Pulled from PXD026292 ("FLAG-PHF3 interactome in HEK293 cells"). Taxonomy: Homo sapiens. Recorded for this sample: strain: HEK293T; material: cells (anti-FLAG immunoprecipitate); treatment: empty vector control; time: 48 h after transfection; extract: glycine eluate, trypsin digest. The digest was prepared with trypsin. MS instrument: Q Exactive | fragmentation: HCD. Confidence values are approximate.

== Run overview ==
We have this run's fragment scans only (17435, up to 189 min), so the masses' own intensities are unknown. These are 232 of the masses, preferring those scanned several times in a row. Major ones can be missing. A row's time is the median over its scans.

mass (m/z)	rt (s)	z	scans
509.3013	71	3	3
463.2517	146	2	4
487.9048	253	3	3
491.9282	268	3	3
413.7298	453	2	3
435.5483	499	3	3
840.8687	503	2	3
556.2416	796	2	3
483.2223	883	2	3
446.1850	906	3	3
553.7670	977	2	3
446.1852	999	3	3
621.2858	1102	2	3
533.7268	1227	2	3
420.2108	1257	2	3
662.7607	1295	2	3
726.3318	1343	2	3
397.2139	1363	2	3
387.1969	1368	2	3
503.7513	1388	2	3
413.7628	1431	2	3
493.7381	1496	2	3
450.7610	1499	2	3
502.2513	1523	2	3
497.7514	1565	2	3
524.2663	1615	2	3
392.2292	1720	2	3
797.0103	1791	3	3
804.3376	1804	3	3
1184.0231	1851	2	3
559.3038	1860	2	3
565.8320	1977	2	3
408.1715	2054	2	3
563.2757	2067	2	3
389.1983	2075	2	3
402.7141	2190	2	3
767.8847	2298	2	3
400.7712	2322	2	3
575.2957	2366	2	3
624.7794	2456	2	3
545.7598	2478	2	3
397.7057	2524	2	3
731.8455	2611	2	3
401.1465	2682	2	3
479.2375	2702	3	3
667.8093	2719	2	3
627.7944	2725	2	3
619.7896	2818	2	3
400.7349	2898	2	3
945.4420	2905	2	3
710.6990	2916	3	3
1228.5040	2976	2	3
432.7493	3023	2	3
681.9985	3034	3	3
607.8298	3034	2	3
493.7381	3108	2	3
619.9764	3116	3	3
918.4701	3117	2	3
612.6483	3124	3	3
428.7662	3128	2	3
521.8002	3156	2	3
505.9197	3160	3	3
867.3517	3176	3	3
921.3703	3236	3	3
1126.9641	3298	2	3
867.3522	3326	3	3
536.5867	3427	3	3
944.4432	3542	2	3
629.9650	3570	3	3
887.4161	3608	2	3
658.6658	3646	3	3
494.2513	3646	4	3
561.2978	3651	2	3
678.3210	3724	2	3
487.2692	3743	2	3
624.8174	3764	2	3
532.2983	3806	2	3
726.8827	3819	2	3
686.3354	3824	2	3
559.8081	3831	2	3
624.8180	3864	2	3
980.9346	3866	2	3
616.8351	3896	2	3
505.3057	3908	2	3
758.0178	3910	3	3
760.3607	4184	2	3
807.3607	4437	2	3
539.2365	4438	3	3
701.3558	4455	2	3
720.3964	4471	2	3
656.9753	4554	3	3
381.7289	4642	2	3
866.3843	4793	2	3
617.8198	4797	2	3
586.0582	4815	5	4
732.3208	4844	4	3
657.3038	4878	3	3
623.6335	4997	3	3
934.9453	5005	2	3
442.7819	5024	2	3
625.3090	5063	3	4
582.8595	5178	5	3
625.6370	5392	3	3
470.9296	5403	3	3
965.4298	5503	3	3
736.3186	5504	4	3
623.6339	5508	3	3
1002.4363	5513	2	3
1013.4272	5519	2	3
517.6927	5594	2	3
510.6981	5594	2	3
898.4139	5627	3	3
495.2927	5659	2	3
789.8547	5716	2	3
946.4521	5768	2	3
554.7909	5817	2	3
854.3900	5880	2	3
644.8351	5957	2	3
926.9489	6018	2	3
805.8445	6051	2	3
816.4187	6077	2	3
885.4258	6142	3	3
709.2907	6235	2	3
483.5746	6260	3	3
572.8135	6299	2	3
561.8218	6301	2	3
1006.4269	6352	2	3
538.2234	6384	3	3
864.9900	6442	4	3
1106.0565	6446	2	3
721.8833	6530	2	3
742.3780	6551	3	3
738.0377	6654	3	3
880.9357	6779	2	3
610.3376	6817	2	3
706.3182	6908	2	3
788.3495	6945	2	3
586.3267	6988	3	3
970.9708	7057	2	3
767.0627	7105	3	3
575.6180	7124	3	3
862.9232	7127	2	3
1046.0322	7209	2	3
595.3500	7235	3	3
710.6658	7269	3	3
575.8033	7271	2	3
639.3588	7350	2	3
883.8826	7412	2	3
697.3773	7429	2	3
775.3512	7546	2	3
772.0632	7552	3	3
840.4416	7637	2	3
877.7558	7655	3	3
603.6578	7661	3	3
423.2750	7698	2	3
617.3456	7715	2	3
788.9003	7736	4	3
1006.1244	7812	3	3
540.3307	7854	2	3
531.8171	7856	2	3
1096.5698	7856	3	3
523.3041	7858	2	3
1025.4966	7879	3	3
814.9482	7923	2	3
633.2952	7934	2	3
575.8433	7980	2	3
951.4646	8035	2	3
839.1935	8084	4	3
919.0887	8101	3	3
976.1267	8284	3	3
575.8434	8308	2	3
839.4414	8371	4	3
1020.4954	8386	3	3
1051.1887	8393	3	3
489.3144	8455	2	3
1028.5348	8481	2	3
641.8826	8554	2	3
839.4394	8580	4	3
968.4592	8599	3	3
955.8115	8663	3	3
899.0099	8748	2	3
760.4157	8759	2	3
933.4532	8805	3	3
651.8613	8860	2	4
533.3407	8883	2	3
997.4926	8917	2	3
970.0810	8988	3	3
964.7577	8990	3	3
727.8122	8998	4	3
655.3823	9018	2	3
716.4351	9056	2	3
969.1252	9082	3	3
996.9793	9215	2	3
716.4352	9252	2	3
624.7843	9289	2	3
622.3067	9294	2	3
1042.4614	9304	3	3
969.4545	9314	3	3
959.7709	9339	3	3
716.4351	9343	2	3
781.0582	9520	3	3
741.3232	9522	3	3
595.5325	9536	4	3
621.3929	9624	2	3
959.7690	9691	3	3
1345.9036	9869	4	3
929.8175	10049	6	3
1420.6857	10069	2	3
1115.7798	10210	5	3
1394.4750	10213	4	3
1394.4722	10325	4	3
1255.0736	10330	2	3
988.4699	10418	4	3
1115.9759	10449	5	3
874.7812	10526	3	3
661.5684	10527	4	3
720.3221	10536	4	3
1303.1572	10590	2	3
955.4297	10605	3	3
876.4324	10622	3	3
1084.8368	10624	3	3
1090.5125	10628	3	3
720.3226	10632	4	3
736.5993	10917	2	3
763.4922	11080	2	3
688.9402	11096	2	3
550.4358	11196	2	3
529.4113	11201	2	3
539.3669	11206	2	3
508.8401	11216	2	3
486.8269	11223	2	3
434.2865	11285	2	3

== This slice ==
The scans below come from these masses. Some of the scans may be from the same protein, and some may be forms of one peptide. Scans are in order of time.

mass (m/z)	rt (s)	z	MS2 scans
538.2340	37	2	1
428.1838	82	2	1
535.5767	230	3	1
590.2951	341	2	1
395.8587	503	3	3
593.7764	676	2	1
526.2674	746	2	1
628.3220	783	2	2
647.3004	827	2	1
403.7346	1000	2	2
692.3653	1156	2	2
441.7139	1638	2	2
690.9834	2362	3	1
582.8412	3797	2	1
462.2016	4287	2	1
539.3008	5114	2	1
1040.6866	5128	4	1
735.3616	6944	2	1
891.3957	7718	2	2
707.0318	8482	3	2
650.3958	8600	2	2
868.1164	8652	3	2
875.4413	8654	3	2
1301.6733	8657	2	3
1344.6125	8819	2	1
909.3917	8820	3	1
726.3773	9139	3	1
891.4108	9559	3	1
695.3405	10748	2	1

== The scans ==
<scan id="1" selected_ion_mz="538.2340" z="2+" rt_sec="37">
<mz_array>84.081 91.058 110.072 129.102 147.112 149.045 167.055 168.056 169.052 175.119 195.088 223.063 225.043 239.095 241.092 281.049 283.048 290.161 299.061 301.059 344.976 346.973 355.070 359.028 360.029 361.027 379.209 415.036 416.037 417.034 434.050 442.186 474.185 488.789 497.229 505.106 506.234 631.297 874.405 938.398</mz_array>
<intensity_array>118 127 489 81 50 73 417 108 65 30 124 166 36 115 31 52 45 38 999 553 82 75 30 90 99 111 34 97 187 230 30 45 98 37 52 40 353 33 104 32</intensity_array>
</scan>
Possible sequences:
* HGLAHDEM[Oxidation]K with a sodium ion in place of a proton (+21.982 Da) (unlocalised) [low]
Protein: Thyroid hormone receptor-associated protein 3 (THRAP3, Q9Y2W1), if the peptide is right
Fragment matches: Imm-H = 110.072, prec-CH4SO++ = 506.234, b2 = 195.088, Imm-K-NH3 = 84.081, y8-CH4SO = 874.405, y1-H2O = 129.102, y1 = 147.112, b3-H2O = 290.161, b4 = 379.209, y8 = 938.398

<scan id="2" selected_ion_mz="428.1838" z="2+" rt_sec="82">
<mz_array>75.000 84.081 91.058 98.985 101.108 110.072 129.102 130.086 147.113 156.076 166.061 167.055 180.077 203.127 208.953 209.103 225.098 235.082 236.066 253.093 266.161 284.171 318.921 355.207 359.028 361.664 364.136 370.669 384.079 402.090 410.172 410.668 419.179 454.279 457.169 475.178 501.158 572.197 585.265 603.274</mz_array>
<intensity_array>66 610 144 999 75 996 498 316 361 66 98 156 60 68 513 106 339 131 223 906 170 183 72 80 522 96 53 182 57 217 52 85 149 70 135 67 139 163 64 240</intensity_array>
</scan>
Possible sequences:
* DHC[Methylthio]VAHK [high]
Protein: Cytochrome b-c1 complex subunit 6, mitochondrial (UQCRH, P07919) (or a close relative)
Fragment matches: Imm-H = 110.072, b2 = 253.093, Imm-K-NH3 = 84.081, y1-H2O = 129.102, y1 = 147.113, a2 = 225.098, y1-NH3 = 130.086, y5 = 603.274, b3 = 402.090, y2 = 284.171, y6++ = 370.669, y2-H2O = 266.161, b5 = 572.197, prec-H2O++ = 419.179, b4 = 501.158, int(HC[Methylthio]VA) = 457.169, b2-H2O = 235.082, int(AH) = 209.103, y3 = 355.207, Imm-K = 101.108, y4 = 454.279, b3-H2O = 384.079

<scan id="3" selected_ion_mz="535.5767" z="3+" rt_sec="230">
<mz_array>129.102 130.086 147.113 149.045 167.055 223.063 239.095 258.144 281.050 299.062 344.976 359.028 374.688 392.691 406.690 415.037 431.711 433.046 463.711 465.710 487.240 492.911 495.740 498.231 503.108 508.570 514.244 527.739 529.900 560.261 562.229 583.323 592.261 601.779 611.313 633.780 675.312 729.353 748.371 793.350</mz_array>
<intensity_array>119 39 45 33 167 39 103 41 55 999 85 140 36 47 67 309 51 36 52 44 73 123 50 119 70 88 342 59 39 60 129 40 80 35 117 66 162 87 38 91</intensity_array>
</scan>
Possible sequences:
* RM[Oxidation]EELHNQEM[Oxidation]QK [high]
Protein: Splicing factor, proline- and glutamine-rich (SFPQ, P23246)
Fragment matches: prec-CH4SO+++ = 514.244, b5 = 675.312, b4 = 562.229, y1-H2O = 129.102, b4-CH4SO = 498.231, b5-CH4SO = 611.313, y6 = 793.350, y6-CH4SO = 729.353, b9++ = 592.261, b6++ = 406.690, b8++ = 527.739, b7++ = 463.711, y1 = 147.113, y7++ = 465.710, y2-NH3 = 258.144, prec-NH3+++ = 529.900, y1-NH3 = 130.086, b6-CH4SO = 748.371

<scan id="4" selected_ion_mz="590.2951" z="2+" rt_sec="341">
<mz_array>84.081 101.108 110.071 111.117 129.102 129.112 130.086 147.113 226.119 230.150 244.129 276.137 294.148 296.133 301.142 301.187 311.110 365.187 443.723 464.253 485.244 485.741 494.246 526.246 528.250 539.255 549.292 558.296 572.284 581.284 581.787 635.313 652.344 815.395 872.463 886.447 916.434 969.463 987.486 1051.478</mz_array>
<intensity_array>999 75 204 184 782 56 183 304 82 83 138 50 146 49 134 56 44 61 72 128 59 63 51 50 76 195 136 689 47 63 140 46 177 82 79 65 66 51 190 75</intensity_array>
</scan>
Possible sequences:
* KDTGHIYAM[Oxidation]K [high]
Protein: Serine/threonine-protein kinase 38-like (STK38L, Q9Y2H1)
Fragment matches: Imm-K-NH3 = 84.081, y1-H2O = 129.102, prec-CH4SO++ = 558.296, y1 = 147.113, Imm-H = 110.071, b5 = 539.255, y9-CH4SO = 987.486, y1-NH3 = 130.086, b6 = 652.344, y2 = 294.148, prec-NH3++ = 581.787, b2 = 244.129, y4-CH4SO = 464.253, y2-CH4SO = 230.150, b7 = 815.395, b2-H2O = 226.119, y8-CH4SO = 872.463, y4 = 528.250, a1 = 101.108, y9 = 1051.478, b8++ = 443.723, b8 = 886.447, prec-H2O++ = 581.284, y3 = 365.187, y3-CH4SO = 301.187, y9-CH4SO++ = 494.246, y2-H2O = 276.137, y9++ = 526.246, int(TGH) = 296.133, b6-NH3 = 635.313

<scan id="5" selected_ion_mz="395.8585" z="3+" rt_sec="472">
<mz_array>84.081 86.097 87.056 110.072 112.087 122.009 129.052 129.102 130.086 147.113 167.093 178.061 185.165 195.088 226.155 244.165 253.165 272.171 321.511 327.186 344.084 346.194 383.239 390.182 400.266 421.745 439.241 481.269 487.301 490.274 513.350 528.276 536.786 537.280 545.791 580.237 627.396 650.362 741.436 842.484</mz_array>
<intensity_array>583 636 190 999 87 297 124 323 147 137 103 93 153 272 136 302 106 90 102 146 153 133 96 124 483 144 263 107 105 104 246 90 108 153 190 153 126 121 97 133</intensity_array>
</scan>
Possible sequences:
* C[Methylthio]GHTNNLRPK [high]
Protein: Ubiquitin-ribosomal protein eL40 fusion protein (UBA52, P62987)
Fragment matches: Imm-H = 110.072, Imm-L/I = 86.097, Imm-K-NH3 = 84.081, y3 = 400.266, y1-H2O = 129.102, y2 = 244.165, a1 = 122.009, int(GH) = 195.088, y4 = 513.350, Imm-N = 87.056, b3 = 344.084, y1-NH3 = 130.086, y8+++ = 327.186, y7++ = 421.745, y1 = 147.113, y2-H2O = 226.155, y9+++ = 346.194, y7 = 842.484, y5 = 627.396, prec-NH3+++ = 390.182, y8-H2O++ = 481.269, y8++ = 490.274, int(GH-CO) = 167.093, y6 = 741.436, y3-NH3 = 383.239, Imm-R-NH3 = 112.087

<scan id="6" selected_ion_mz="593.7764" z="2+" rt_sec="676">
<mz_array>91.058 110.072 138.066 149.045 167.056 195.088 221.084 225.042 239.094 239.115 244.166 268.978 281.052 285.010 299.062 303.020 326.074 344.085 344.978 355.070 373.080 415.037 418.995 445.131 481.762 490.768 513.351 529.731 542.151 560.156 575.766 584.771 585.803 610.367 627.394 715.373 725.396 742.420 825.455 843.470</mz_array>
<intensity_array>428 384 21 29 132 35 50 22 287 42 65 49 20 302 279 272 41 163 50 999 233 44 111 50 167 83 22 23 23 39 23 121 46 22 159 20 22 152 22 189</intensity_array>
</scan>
Compared with scan 5, the neutral mass is about 0.98 Da heavier. Recurring here: that scan's b3, y2, y4 and y5. Moved by the same mass, divided by the ion's charge: scan 5's y6 to 742.420, y7 to 843.470, y8++ to 490.768.
Possible sequences:
* C[Methylthio]GHTN[Deamidated]NLRPK [high]
Protein: Ubiquitin-ribosomal protein eL40 fusion protein (UBA52, P62987)
Fragment matches: Imm-H = 110.072, y7 = 843.470, y8-H2O++ = 481.762, b3 = 344.085, y5 = 627.394, y6 = 742.420, prec-H2O++ = 584.771, y8++ = 490.768, y2 = 244.166, b4 = 445.131, b3-H2O = 326.074, b5 = 560.156, b5-H2O = 542.151, y4 = 513.351, y5-NH3 = 610.367, y6-NH3 = 725.396, y7-H2O = 825.455

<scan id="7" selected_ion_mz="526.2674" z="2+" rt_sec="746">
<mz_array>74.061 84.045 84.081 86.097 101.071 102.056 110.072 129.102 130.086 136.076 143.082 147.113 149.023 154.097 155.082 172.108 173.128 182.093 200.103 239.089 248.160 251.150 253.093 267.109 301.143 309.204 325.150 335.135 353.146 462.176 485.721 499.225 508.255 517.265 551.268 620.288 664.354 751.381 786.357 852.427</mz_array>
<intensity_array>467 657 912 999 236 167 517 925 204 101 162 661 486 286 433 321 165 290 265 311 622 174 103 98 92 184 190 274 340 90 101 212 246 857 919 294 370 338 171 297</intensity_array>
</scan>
Possible sequences:
* QATSISSETK [high]
Protein: DNA mismatch repair protein Msh6 (MSH6, P52701)
Fragment matches: Imm-L/I = 86.097, y1-H2O = 129.102, y5 = 551.268, Imm-K-NH3 = 84.081, prec-H2O++ = 517.265, y1 = 147.113, Imm-E-H2O = 84.045, y2 = 248.160, Imm-T = 74.061, y6 = 664.354, y7 = 751.381, a2 = 172.108, y8 = 852.427, b2-H2O = 182.093, b2 = 200.103, a1 = 101.071, y1-NH3 = 130.086, b8-H2O = 786.357, Imm-E = 102.056

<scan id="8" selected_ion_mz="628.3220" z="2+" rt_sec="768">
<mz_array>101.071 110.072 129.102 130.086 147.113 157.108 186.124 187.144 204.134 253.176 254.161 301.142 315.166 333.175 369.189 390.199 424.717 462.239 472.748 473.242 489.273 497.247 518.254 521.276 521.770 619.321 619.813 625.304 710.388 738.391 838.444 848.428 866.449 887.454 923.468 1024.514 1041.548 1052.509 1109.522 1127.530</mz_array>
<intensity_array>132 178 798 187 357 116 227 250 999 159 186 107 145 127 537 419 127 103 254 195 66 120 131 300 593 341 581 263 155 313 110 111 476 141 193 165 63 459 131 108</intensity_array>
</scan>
Possible sequences:
* RPDQQLQGEGK [high]
Protein: SERPINE1 mRNA-binding protein 1 (SERBP1, Q8NC51)
Fragment matches: y2 = 204.134, y1-H2O = 129.102, prec-NH3++ = 619.813, b3 = 369.189, b7 = 866.449, b9 = 1052.509, y4 = 390.199, y1 = 147.113, prec-H2O++ = 619.321, b6 = 738.391, b5 = 625.304, y2-H2O = 186.124, b8 = 923.468, y1-NH3 = 130.086, b2 = 254.161, a9 = 1024.514, a6 = 710.388, y3-H2O = 315.166, y8 = 887.454, Imm-Q = 101.071, b10 = 1109.522, y5 = 518.254, y3 = 333.175, b7-H2O++ = 424.717, b4 = 497.247, b7-H2O = 848.428, b8++ = 462.239

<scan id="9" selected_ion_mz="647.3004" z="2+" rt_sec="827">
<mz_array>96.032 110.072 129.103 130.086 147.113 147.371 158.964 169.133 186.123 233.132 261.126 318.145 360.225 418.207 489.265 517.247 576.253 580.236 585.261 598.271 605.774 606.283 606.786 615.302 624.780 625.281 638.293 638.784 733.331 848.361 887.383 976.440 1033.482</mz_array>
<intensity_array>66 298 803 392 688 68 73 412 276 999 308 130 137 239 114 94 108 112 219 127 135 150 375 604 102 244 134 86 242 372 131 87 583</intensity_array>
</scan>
Possible sequences:
* M[Oxidation]LGKDEDENVK [high]
Protein: Nucleolar protein 14 (NOP14, P78316)
Fragment matches: a2 = 233.132, y1-H2O = 129.103, y1 = 147.113, prec-CH4SO++ = 615.302, y9 = 1033.482, y1-NH3 = 130.086, y7 = 848.361, b2 = 261.126, int(GK) = 186.123, y6 = 733.331, y3 = 360.225, prec-H2O++ = 638.293, b3 = 318.145, y4 = 489.265, y9++ = 517.247, y8 = 976.440, prec-NH3++ = 638.784

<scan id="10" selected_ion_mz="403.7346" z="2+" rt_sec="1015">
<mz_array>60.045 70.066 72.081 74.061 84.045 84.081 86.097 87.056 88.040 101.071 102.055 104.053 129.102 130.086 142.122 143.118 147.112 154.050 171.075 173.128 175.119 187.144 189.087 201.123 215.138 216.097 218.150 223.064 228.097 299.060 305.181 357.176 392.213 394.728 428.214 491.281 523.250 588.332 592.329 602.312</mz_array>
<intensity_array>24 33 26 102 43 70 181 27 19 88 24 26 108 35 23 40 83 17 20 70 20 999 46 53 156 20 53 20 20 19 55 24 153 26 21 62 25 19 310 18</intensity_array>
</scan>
Possible sequences:
* TLRFGGR [low]
Protein: Unconventional myosin-XV (MYO15A, Q9UKN7), if the peptide is right
Fragment matches: a2 = 187.144, y5 = 592.329, Imm-L/I = 86.097, b2 = 215.138, a1 = 74.061, prec-H2O++ = 394.728, y1 = 175.119

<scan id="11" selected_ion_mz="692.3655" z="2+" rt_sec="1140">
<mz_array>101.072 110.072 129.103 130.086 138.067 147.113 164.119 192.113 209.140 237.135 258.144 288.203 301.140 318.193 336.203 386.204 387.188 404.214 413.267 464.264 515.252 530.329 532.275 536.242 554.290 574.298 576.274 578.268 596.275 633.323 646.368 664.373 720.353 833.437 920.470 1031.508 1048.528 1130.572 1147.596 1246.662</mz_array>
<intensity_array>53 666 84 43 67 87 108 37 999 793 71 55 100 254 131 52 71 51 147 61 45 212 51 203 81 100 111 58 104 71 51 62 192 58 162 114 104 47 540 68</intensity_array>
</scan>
Possible sequences:
* HVVQSISTQQEK [high]
Protein: ATP synthase peripheral stalk subunit b, mitochondrial (ATP5PB, P24539)
Fragment matches: a2 = 209.140, b2 = 237.135, Imm-H = 110.072, y10 = 1147.596, b3-H2O = 318.193, y6 = 720.353, y8 = 920.470, b3 = 336.203, y9-NH3 = 1031.508, y9 = 1048.528, y10++ = 574.298, y1 = 147.113, y1-H2O = 129.103, y3-NH3 = 387.188, y5 = 633.323, y2-H2O = 258.144, y11 = 1246.662, b6 = 664.373, b4 = 464.264, y7 = 833.437, Imm-Q = 101.072, y3-H2O = 386.204, b6-H2O = 646.368, y4 = 532.275, y3 = 404.214, y10-NH3 = 1130.572, y1-NH3 = 130.086

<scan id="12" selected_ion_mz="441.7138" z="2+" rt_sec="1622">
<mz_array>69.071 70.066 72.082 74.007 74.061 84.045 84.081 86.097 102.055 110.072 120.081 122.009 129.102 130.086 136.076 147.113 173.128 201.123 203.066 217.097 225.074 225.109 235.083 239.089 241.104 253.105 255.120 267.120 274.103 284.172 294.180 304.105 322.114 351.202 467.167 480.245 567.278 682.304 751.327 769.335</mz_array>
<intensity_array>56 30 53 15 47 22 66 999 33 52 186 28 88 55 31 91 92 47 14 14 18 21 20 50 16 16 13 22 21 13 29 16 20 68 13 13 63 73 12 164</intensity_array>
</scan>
Possible sequences:
* ISDSEGFK [high]
Protein: Splicing factor, proline- and glutamine-rich (SFPQ, P23246)
Fragment matches: Imm-L/I = 86.097, Imm-F = 120.081, y7 = 769.335, a2 = 173.128, y1 = 147.113, y1-H2O = 129.102, y6 = 682.304, y3 = 351.202, Imm-K-NH3 = 84.081, y5 = 567.278, y1-NH3 = 130.086, b2 = 201.123, Imm-E = 102.055, y2 = 294.180, Imm-E-H2O = 84.045, int(SEG) = 274.103, int(SD) = 203.066, y4 = 480.245, y7-H2O = 751.327

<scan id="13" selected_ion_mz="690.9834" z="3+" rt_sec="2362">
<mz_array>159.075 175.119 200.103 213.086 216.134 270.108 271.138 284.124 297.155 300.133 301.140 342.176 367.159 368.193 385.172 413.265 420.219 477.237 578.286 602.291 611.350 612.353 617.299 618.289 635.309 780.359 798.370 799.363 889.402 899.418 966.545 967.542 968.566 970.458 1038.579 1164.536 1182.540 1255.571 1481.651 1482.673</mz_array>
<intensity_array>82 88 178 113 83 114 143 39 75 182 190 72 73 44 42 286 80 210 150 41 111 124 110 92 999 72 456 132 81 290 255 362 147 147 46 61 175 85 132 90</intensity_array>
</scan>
Possible sequences:
* ASESSKPW[Oxidation]PDATYGTGSASR [medium]
Protein: Thyroid hormone receptor-associated protein 3 (THRAP3, Q9Y2W1), if the peptide is right
Fragment matches: y7 = 635.309, y8 = 798.370, y9 = 899.418, y5 = 477.237, int(PW[Oxidation]) = 300.133, y12 = 1182.540, y6 = 578.286, y10 = 970.458, y14 = 1481.651, b3-H2O = 270.108, int(PD) = 213.086, y7-H2O = 617.299, y7-NH3 = 618.289, y1 = 175.119, b12-H2O = 1255.571, int(SK) = 216.134, b2 = 159.075, b8 = 889.402, y4 = 420.219, y8-H2O = 780.359, y12-H2O = 1164.536, int(PDAT) = 385.172, int(PDA) = 284.124

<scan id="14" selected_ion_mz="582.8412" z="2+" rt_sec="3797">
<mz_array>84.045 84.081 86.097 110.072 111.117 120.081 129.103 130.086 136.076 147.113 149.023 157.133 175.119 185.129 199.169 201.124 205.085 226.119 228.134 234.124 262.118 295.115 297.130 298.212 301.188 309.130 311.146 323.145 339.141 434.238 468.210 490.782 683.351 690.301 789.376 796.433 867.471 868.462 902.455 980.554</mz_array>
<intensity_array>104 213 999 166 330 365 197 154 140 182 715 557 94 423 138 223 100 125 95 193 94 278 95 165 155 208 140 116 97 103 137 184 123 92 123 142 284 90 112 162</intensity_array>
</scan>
Possible sequences:
* ALLALNHGLDK [high]
Protein: Stromal interaction molecule 1 (STIM1, Q13586)
Fragment matches: Imm-L/I = 86.097, a2 = 157.133, b2 = 185.129, y8 = 867.471, Imm-K-NH3 = 84.081, int(NHG) = 309.130, y1-H2O = 129.103, y9++ = 490.782, y1 = 147.113, Imm-H = 110.072, b3 = 298.212, y9 = 980.554, y1-NH3 = 130.086, y7 = 796.433, y6 = 683.351, y8++ = 434.238, int(LN) = 228.134

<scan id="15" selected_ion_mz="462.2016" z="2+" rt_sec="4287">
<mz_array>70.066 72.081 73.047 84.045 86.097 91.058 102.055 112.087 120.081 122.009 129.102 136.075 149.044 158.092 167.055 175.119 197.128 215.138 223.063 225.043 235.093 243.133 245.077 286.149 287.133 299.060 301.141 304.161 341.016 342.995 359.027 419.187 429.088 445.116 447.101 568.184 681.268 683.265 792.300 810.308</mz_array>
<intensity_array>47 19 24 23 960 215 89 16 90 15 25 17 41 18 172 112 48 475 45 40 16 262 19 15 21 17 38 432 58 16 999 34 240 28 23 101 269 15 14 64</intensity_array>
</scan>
Possible sequences:
* LELC[Methylthio]DER [high]
Protein: Cytochrome b-c1 complex subunit 6, mitochondrial (UQCRH, P07919)
Fragment matches: Imm-L/I = 86.097, a2 = 215.138, y2 = 304.161, y5 = 681.268, b2 = 243.133, y1 = 175.119, y4 = 568.184, Imm-E = 102.055, y6 = 810.308, y3 = 419.187, Imm-E-H2O = 84.045, y2-NH3 = 287.133, int(DE) = 245.077, y1-NH3 = 158.092, Imm-R-NH3 = 112.087, y2-H2O = 286.149, y6-H2O = 792.300

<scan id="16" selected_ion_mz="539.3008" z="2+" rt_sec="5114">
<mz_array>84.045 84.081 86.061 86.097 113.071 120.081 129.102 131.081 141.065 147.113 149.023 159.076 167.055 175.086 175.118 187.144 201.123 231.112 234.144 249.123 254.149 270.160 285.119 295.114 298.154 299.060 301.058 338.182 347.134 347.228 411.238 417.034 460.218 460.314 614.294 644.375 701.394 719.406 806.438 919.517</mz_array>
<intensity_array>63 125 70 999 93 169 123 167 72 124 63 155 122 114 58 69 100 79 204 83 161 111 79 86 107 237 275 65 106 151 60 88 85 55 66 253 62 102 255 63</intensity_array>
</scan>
Possible sequences:
* TLGLHFHPR [very low]
* TGLLHFHPR [very low]
* KRNMAELSK selected as M+1 [very low]
Protein: Protein FAM135B (FAM135B, Q49AJ0), if the peptide is right
Fragment matches (first sequence): Imm-L/I = 86.097, b7 = 806.438, Imm-F = 120.081, b3-H2O = 254.149, a2 = 187.144, y1 = 175.118

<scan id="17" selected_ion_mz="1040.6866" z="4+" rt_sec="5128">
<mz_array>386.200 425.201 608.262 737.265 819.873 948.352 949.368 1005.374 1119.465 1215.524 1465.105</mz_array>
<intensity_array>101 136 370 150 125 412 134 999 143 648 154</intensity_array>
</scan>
Possible sequences:
* QEKPVNGEDKGDSGVDTQNSEGNADEEDPLGPNC[Methylthio]YYDK [low]
Protein: Protein LSM14 homolog A (LSM14A, Q8ND56), if the peptide is right
Fragment matches: y8 = 1005.374, y10 = 1215.524, y7 = 948.352, y10++ = 608.262, y5 = 737.265, y3 = 425.201, b16-NH3++ = 819.873, b3 = 386.200

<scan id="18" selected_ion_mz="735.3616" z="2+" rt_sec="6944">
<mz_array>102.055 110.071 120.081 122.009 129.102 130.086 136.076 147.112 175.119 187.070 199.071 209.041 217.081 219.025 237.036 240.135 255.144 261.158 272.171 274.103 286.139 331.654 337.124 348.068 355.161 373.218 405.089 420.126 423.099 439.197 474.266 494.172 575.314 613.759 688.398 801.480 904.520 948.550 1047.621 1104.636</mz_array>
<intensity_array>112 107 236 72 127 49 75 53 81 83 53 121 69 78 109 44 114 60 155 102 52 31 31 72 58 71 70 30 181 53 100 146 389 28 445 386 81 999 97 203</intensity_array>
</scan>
Possible sequences:
* C[Methylthio]SEGVFLLTTTPR [high]
Protein: Splicing factor, proline- and glutamine-rich (SFPQ, P23246)
Fragment matches: y8 = 948.550, y6 = 688.398, y5 = 575.314, y7 = 801.480, Imm-F = 120.081, y10 = 1104.636, b4 = 423.099, y2 = 272.171, a2 = 209.041, y2-NH3 = 255.144, Imm-E = 102.055, b2 = 237.036, int(SEG) = 274.103, y4 = 474.266, y9 = 1047.621, int(EG) = 187.070, y1 = 175.119, b2-H2O = 219.025, b3-H2O = 348.068, a1 = 122.009, y3 = 373.218, b4-H2O = 405.089, int(SE) = 217.081, int(FL) = 261.158, int(SE-H2O) = 199.071, int(EGV) = 286.139

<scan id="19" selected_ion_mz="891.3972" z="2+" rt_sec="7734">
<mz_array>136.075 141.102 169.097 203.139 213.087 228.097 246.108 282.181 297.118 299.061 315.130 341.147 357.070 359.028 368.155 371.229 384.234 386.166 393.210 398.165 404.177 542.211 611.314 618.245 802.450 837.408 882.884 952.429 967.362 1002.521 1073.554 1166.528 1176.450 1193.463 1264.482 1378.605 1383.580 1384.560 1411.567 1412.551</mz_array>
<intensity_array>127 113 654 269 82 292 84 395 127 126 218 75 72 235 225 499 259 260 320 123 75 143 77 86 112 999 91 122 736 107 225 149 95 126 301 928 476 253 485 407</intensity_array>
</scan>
Possible sequences:
* SSASAPDVDDPEAFPALA with a sodium ion in place of a proton (+21.982 Da); the site is not settled [fairly high]
Protein: SERPINE1 mRNA-binding protein 1 (SERBP1, Q8NC51)
Fragment matches: y13 = 1378.605, b10 = 967.362, int(AP) = 169.097, y4 = 371.229, b14 = 1411.567, int(PAL) = 282.181, b13 = 1264.482, b3-H2O = 228.097, y2 = 203.139, b5-H2O = 386.166, b4-H2O = 315.130, y11 = 1166.528, b12 = 1193.463, y9 = 952.429, int(AP-CO) = 141.102, prec-NH3++ = 882.884, b3 = 246.108, int(PD) = 213.087, b5 = 404.177

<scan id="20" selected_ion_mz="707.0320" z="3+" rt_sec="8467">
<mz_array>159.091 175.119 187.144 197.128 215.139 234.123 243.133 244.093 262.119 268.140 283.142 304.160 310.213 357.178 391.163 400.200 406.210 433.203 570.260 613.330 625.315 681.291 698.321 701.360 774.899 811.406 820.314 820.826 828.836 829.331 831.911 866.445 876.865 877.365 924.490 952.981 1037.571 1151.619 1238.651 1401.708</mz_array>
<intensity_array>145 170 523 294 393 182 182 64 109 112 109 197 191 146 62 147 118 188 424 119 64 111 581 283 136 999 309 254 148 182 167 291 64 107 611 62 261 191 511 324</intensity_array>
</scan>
Possible sequences:
* LTLENFYSNLILQHEER [high]
Protein: Serine/threonine-protein kinase 38-like (STK38L, Q9Y2H1)
Fragment matches: y6 = 811.406, y7 = 924.490, y5 = 698.321, a2 = 187.144, y10 = 1238.651, y4 = 570.260, b2 = 215.139, y11 = 1401.708, b2-H2O = 197.128, y11++ = 701.360, y8 = 1037.571, y2 = 304.160, b3-H2O = 310.213, y9 = 1151.619, y3 = 433.203, int(LE) = 243.133, int(NF-CO) = 234.123, y1 = 175.119, y13++ = 831.911, int(LEN) = 357.178, y12++ = 774.899, y6++ = 406.210, y5-NH3 = 681.291, int(NF) = 262.119, int(EN) = 244.093, y15++ = 952.981, int(ENF) = 391.163

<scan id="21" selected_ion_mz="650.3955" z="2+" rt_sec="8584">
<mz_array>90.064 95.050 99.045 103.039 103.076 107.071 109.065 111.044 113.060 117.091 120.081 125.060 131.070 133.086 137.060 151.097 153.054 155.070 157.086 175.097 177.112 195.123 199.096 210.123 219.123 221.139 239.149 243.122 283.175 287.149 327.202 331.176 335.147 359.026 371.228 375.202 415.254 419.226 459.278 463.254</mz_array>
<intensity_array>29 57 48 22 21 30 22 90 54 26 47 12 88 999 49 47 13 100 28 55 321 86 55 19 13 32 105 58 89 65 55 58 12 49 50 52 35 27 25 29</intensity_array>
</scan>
Possible sequences: no peptide assigned

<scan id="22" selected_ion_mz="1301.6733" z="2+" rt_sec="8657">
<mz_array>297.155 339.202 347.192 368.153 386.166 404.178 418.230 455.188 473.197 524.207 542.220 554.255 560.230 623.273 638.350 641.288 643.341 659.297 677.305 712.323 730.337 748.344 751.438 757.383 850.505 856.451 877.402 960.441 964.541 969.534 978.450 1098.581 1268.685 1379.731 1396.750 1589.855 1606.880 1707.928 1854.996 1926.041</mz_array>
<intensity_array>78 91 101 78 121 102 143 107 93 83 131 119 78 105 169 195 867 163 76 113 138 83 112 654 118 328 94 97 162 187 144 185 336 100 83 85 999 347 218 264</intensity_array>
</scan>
Possible sequences:
* SSGTASSVAFTPLQGLEIVNPQAAEK [high]
Protein: U4/U6 small nuclear ribonucleoprotein Prp31 (PRPF31, Q8WWY3)
Fragment matches: y15 = 1606.880, y6 = 643.341, y7 = 757.383, y16 = 1707.928, y12 = 1268.685, y8 = 856.451, y18 = 1926.041, y17 = 1854.996, y9 = 969.534, y10 = 1098.581, int(PLQGLE) = 638.350, b8-H2O = 659.297, b11-H2O = 978.450, y4 = 418.230, b9-H2O = 730.337, b5-H2O = 386.166, b5 = 404.178, y3 = 347.192, b10-H2O = 877.402, b6-H2O = 473.197, int(PLQ) = 339.202, y15-NH3 = 1589.855, b9 = 748.344, y13 = 1396.750, b7-H2O = 560.230, int(PQA) = 297.155, b8 = 677.305

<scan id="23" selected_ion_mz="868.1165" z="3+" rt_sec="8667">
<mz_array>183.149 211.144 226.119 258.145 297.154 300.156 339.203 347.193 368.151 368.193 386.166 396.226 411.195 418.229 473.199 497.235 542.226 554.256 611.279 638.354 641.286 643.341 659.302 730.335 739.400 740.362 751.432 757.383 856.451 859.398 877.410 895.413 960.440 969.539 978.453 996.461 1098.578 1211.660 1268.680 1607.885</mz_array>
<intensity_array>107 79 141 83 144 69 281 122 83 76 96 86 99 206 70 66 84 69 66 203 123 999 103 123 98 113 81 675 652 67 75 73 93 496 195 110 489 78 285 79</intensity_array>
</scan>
The same neutral mass as scan 22, at another charge and at about the same time. The peaks in common include that scan's y3, y4, y6, y7, y8, y9, y10 and y12.
Possible sequences:
* SSGTASSVAFTPLQGLEIVNPQAAEK [fairly high]
Protein: U4/U6 small nuclear ribonucleoprotein Prp31 (PRPF31, Q8WWY3)
Fragment matches: y6 = 643.341, y7 = 757.383, y8 = 856.451, y9 = 969.539, y10 = 1098.578, y12 = 1268.680, int(PLQ) = 339.203, y4 = 418.229, int(PLQGLE) = 638.354, b11-H2O = 978.453, int(PQA) = 297.154, int(PQ) = 226.119, b9-H2O = 730.335, y3 = 347.193, y7-NH3 = 740.362, b11 = 996.461, int(PL-CO) = 183.149, b8-H2O = 659.302, int(NPQA) = 411.195, b5-H2O = 386.166, int(PLQG) = 396.226, y2-H2O = 258.145, int(PL) = 211.144, y11 = 1211.660, int(PQAA) = 368.193, b10-H2O = 877.410, b10 = 895.413, b6-H2O = 473.199, int(GLE) = 300.156, int(PQAAE) = 497.235

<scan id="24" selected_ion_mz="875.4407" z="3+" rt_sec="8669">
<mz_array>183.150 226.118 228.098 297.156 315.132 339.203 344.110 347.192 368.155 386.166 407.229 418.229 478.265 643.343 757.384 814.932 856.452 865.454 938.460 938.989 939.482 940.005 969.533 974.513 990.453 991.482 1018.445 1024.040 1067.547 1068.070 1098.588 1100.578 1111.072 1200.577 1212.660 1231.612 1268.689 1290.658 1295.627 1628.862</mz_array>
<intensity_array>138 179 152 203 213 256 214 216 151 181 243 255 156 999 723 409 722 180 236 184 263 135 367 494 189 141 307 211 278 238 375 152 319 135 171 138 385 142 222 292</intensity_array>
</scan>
Compared with scan 22, this peptide measures about 21.97 Da heavier. Recurring here: scan 22's y3, y4, y6, y7, y8 and y9. Moved by the same mass: that scan's y12 to 1290.658, y15 to 1628.862.
Possible sequences:
* SSGTASSVAFTPLQGLEIVNPQAAEK with a sodium ion in place of a proton (+21.982 Da) (unlocalised) [fairly high]
Protein: U4/U6 small nuclear ribonucleoprotein Prp31 (PRPF31, Q8WWY3)
Fragment matches: y6 = 643.343, y7 = 757.384, y8 = 856.452, y18++ = 974.513, y15++ = 814.932, y9 = 969.533, y21++ = 1111.072, y15 = 1628.862, y20++ = 1067.547, int(PLQ) = 339.203, y4 = 418.229, y3 = 347.192, b4-H2O = 315.132, y19++ = 1024.040, int(PQA) = 297.156, y17++ = 938.989, b5-H2O = 386.166, y16++ = 865.454, int(PQ) = 226.118, y12 = 1290.658

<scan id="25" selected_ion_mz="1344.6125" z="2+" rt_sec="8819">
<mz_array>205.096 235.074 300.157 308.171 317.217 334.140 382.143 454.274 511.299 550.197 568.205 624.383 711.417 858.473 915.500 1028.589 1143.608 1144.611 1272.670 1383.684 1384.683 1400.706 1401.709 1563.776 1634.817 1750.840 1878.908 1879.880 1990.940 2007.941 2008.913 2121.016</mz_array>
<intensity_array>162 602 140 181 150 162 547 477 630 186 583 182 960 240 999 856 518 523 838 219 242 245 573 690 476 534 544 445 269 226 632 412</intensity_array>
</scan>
Possible sequences:
* M[Oxidation]SFGEIEEDAYQEDLGFSLGHLGK [high]
Protein: U4/U6 small nuclear ribonucleoprotein Prp31 (PRPF31, Q8WWY3)
Fragment matches: y9 = 915.500, y7 = 711.417, y10 = 1028.589, y12 = 1272.670, y14 = 1563.776, y5 = 511.299, b2 = 235.074, b5 = 568.205, b3 = 382.143, y17 = 1878.908, y11 13C = 1144.611, y11 = 1143.608, y4 = 454.274, y15 = 1634.817, y19 = 2121.016, y18-NH3 = 1990.940, y13 = 1400.706, y13-NH3 13C = 1384.683, y8 = 858.473, y18 = 2007.941, y13-NH3 = 1383.684, b5-H2O = 550.197, y6 = 624.383, int(LGH) = 308.171, int(FG) = 205.096, int(FGE) = 334.140, y3 = 317.217, int(GEI) = 300.157

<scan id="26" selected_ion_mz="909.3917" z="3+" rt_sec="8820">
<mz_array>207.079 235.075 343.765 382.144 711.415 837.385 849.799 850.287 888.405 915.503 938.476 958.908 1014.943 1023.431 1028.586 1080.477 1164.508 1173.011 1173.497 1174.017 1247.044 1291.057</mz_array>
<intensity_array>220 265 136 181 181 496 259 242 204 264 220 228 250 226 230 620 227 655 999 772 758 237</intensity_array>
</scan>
Possible sequences:
* M[Oxidation]SFGEIEEDAYQEDLGFSLGHLGK plus a calcium ion in place of two protons (+37.947 Da), site not determined [low]
Protein: U4/U6 small nuclear ribonucleoprotein Prp31 (PRPF31, Q8WWY3), if the peptide is right
Fragment matches: y21++ = 1173.011, b2 = 235.075, y9 = 915.503, y10 = 1028.586, y17++ = 958.908, y21-NH3++ = 1164.508, y18++ = 1023.431, a2 = 207.079, b3 = 382.144, y7 = 711.415

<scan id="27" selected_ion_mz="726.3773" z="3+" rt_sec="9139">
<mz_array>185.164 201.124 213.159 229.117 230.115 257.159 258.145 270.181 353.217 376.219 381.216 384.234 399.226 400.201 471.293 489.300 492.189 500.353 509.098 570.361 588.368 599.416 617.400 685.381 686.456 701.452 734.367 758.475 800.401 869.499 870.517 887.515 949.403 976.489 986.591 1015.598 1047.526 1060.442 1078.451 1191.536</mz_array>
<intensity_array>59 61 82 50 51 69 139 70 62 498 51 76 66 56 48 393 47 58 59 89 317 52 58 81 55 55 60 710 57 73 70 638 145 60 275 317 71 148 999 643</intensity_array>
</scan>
Possible sequences:
* KLGGTIDDC[Methylthio]ELVEGLVLTQK [high]
Protein: T-complex protein 1 subunit delta (CCT4, P50991)
Fragment matches: b10 = 1078.451, y7 = 758.475, b11 = 1191.536, y8 = 887.515, y3 = 376.219, y4 = 489.300, y5 = 588.368, y9 = 986.591, b10-H2O = 1060.442, b9 = 949.403, y2-NH3 = 258.145, b6 = 570.361, int(LV) = 213.159, b7 = 685.381, y8-H2O = 869.499, int(GLV) = 270.181, y2-H2O = 257.159, int(ID-CO) = 201.124, int(LV-CO) = 185.164, int(DDC[Methylthio]E) = 509.098, b8 = 800.401, y6 = 701.452, int(ID) = 229.117, y4-H2O = 471.293

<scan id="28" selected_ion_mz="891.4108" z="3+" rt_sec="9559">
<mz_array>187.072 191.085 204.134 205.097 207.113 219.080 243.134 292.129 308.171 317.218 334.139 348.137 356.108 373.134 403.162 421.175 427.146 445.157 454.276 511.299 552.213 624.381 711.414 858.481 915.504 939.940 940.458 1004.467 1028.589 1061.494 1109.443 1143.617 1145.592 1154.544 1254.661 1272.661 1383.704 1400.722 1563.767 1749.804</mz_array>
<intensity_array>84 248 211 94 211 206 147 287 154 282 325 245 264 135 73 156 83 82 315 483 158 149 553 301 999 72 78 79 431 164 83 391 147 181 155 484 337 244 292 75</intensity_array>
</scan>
Compared with scan 25, this peptide measures about 16.00 Da lighter. Recurring here: scan 25's y7, y8, y9, y10, y11, y12, y13 and y14. Shifted by that mass: scan 25's b2 to 219.080, b5 to 552.213.
Possible sequences:
* MSFGEIEEDAYQEDLGFSLGHLGK [high]
Protein: U4/U6 small nuclear ribonucleoprotein Prp31 (PRPF31, Q8WWY3)
Fragment matches: y9 = 915.504, y7 = 711.414, y12 = 1272.661, y5 = 511.299, y10 = 1028.589, y11 = 1143.617, y13-NH3 = 1383.704, int(FGE) = 334.139, y4 = 454.276, y8 = 858.481, y14 = 1563.767, int(YQ) = 292.129, y3 = 317.218, a2 = 191.085, b3-H2O = 348.137, y13 = 1400.722, y2 = 204.134, b2 = 219.080, b5 = 552.213, int(YQE) = 421.175, y12-H2O = 1254.661, int(LGH) = 308.171, y6 = 624.381, int(EI) = 243.134, int(QED) = 373.134, int(FG) = 205.097, int(GE) = 187.072, b10 = 1109.443, int(EEDA) = 445.157, y18++ = 1004.467, int(YQE-H2O) = 403.162, y17++ = 939.940

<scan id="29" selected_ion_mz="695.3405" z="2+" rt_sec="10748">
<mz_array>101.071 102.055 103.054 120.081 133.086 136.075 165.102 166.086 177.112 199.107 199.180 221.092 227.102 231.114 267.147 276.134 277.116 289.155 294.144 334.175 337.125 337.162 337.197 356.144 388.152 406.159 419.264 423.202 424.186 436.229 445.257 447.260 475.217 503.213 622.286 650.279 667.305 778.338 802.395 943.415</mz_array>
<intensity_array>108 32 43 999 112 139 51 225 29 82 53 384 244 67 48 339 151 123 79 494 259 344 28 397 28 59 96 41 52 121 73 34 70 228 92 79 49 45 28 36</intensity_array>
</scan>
Possible sequences:
* YGLIPEEFFQF [high]
Protein: ATP synthase peripheral stalk subunit b, mitochondrial (ATP5PB, P24539)
Fragment matches: Imm-F = 120.081, b3 = 334.175, int(PEE) = 356.144, b2 = 221.092, y2-H2O = 276.134, int(PE) = 227.102, int(PEEF) = 503.213, y1 = 166.086, y2-NH3 = 277.116, Imm-Y = 136.075, Imm-Q = 101.071, a4 = 419.264, int(PE-CO) = 199.107, int(PEEFF) = 650.279, y2 = 294.144, int(EEF) = 406.159, y3-NH3 = 424.186, int(PEEFFQ) = 778.338, y3-H2O = 423.202, y7 = 943.415, b4 = 447.260, Imm-E = 102.055, b7 = 802.395, int(EEF-H2O) = 388.152

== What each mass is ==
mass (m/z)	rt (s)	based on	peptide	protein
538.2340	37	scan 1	HGLAHDEM[Oxidation]K with a sodium ion in place of a proton (+21.982 Da); the site is not settled (only a guess)	THRAP3, if the peptide is right
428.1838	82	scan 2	DHC[Methylthio]VAHK	UQCRH (or a close relative)
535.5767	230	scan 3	RM[Oxidation]EELHNQEM[Oxidation]QK	SFPQ
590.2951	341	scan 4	KDTGHIYAM[Oxidation]K	STK38L
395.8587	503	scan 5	C[Methylthio]GHTNNLRPK	UBA52
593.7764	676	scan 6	C[Methylthio]GHTN[Deamidated]NLRPK	UBA52
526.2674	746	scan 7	QATSISSETK	MSH6
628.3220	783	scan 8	RPDQQLQGEGK	SERBP1
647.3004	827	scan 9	M[Oxidation]LGKDEDENVK	NOP14
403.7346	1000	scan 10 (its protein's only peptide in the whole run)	TLRFGGR (uncertain)	MYO15A, if the peptide is right (rests on one peptide)
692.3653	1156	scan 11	HVVQSISTQQEK	ATP5PB
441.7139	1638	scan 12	ISDSEGFK	SFPQ
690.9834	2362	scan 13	ASESSKPW[Oxidation]PDATYGTGSASR (uncertain)	THRAP3, if the peptide is right
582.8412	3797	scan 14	ALLALNHGLDK	STIM1
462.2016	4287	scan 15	LELC[Methylthio]DER	UQCRH
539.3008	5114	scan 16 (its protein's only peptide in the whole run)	TLGLHFHPR (only a guess)	FAM135B, if the peptide is right (rests on one peptide)
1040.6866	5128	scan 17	QEKPVNGEDKGDSGVDTQNSEGNADEEDPLGPNC[Methylthio]YYDK (uncertain)	LSM14A, if the peptide is right
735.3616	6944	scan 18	C[Methylthio]SEGVFLLTTTPR	SFPQ
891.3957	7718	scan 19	SSASAPDVDDPEAFPALA with a sodium ion in place of a proton (+21.982 Da); the site is not settled	SERBP1
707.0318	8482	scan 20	LTLENFYSNLILQHEER	STK38L
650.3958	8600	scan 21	unassigned	-
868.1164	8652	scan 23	SSGTASSVAFTPLQGLEIVNPQAAEK	PRPF31
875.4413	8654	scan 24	SSGTASSVAFTPLQGLEIVNPQAAEK + a sodium ion in place of a proton (+21.982 Da) (site open)	PRPF31
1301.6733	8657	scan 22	SSGTASSVAFTPLQGLEIVNPQAAEK	PRPF31
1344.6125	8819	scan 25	M[Oxidation]SFGEIEEDAYQEDLGFSLGHLGK	PRPF31
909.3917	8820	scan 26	M[Oxidation]SFGEIEEDAYQEDLGFSLGHLGK + a calcium ion in place of two protons (+37.947 Da) (site open) (only a guess)	PRPF31, if the peptide is right
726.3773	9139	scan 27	KLGGTIDDC[Methylthio]ELVEGLVLTQK	CCT4
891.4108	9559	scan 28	MSFGEIEEDAYQEDLGFSLGHLGK	PRPF31
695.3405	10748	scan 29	YGLIPEEFFQF	ATP5PB

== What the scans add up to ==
- Scans 2 and 15: 2 peptides of Cytochrome b-c1 complex subunit 6, mitochondrial (UQCRH, P07919). These scans cover residues 50-56 and 79-85 of its 91 residues. 1 of the peptides could also come from a close relative.
- Scans 3, 12 and 18: 3 peptides of Splicing factor, proline- and glutamine-rich (SFPQ, P23246). These scans cover residues 272-279, 431-443 and 548-559 of its 707 residues.
- Scans 4 and 20: 2 peptides of Serine/threonine-protein kinase 38-like (STK38L, Q9Y2H1). These scans cover residues 26-42 and 110-119 of its 464 residues.
- Scans 8 and 19: 2 peptides of SERPINE1 mRNA-binding protein 1 (SERBP1, Q8NC51). These scans cover residues 112-122 and 391-408 of its 408 residues.
- Scans 11 and 29: 2 peptides of ATP synthase peripheral stalk subunit b, mitochondrial (ATP5PB, P24539). These scans cover residues 56-66 and 222-233 of its 256 residues.
- Scans 22, 23, 24, 25 and 28: 2 peptides of U4/U6 small nuclear ribonucleoprotein Prp31 (PRPF31, Q8WWY3). These scans cover residues 378-401 and 445-470 of its 499 residues. Scan 26 may belong here too.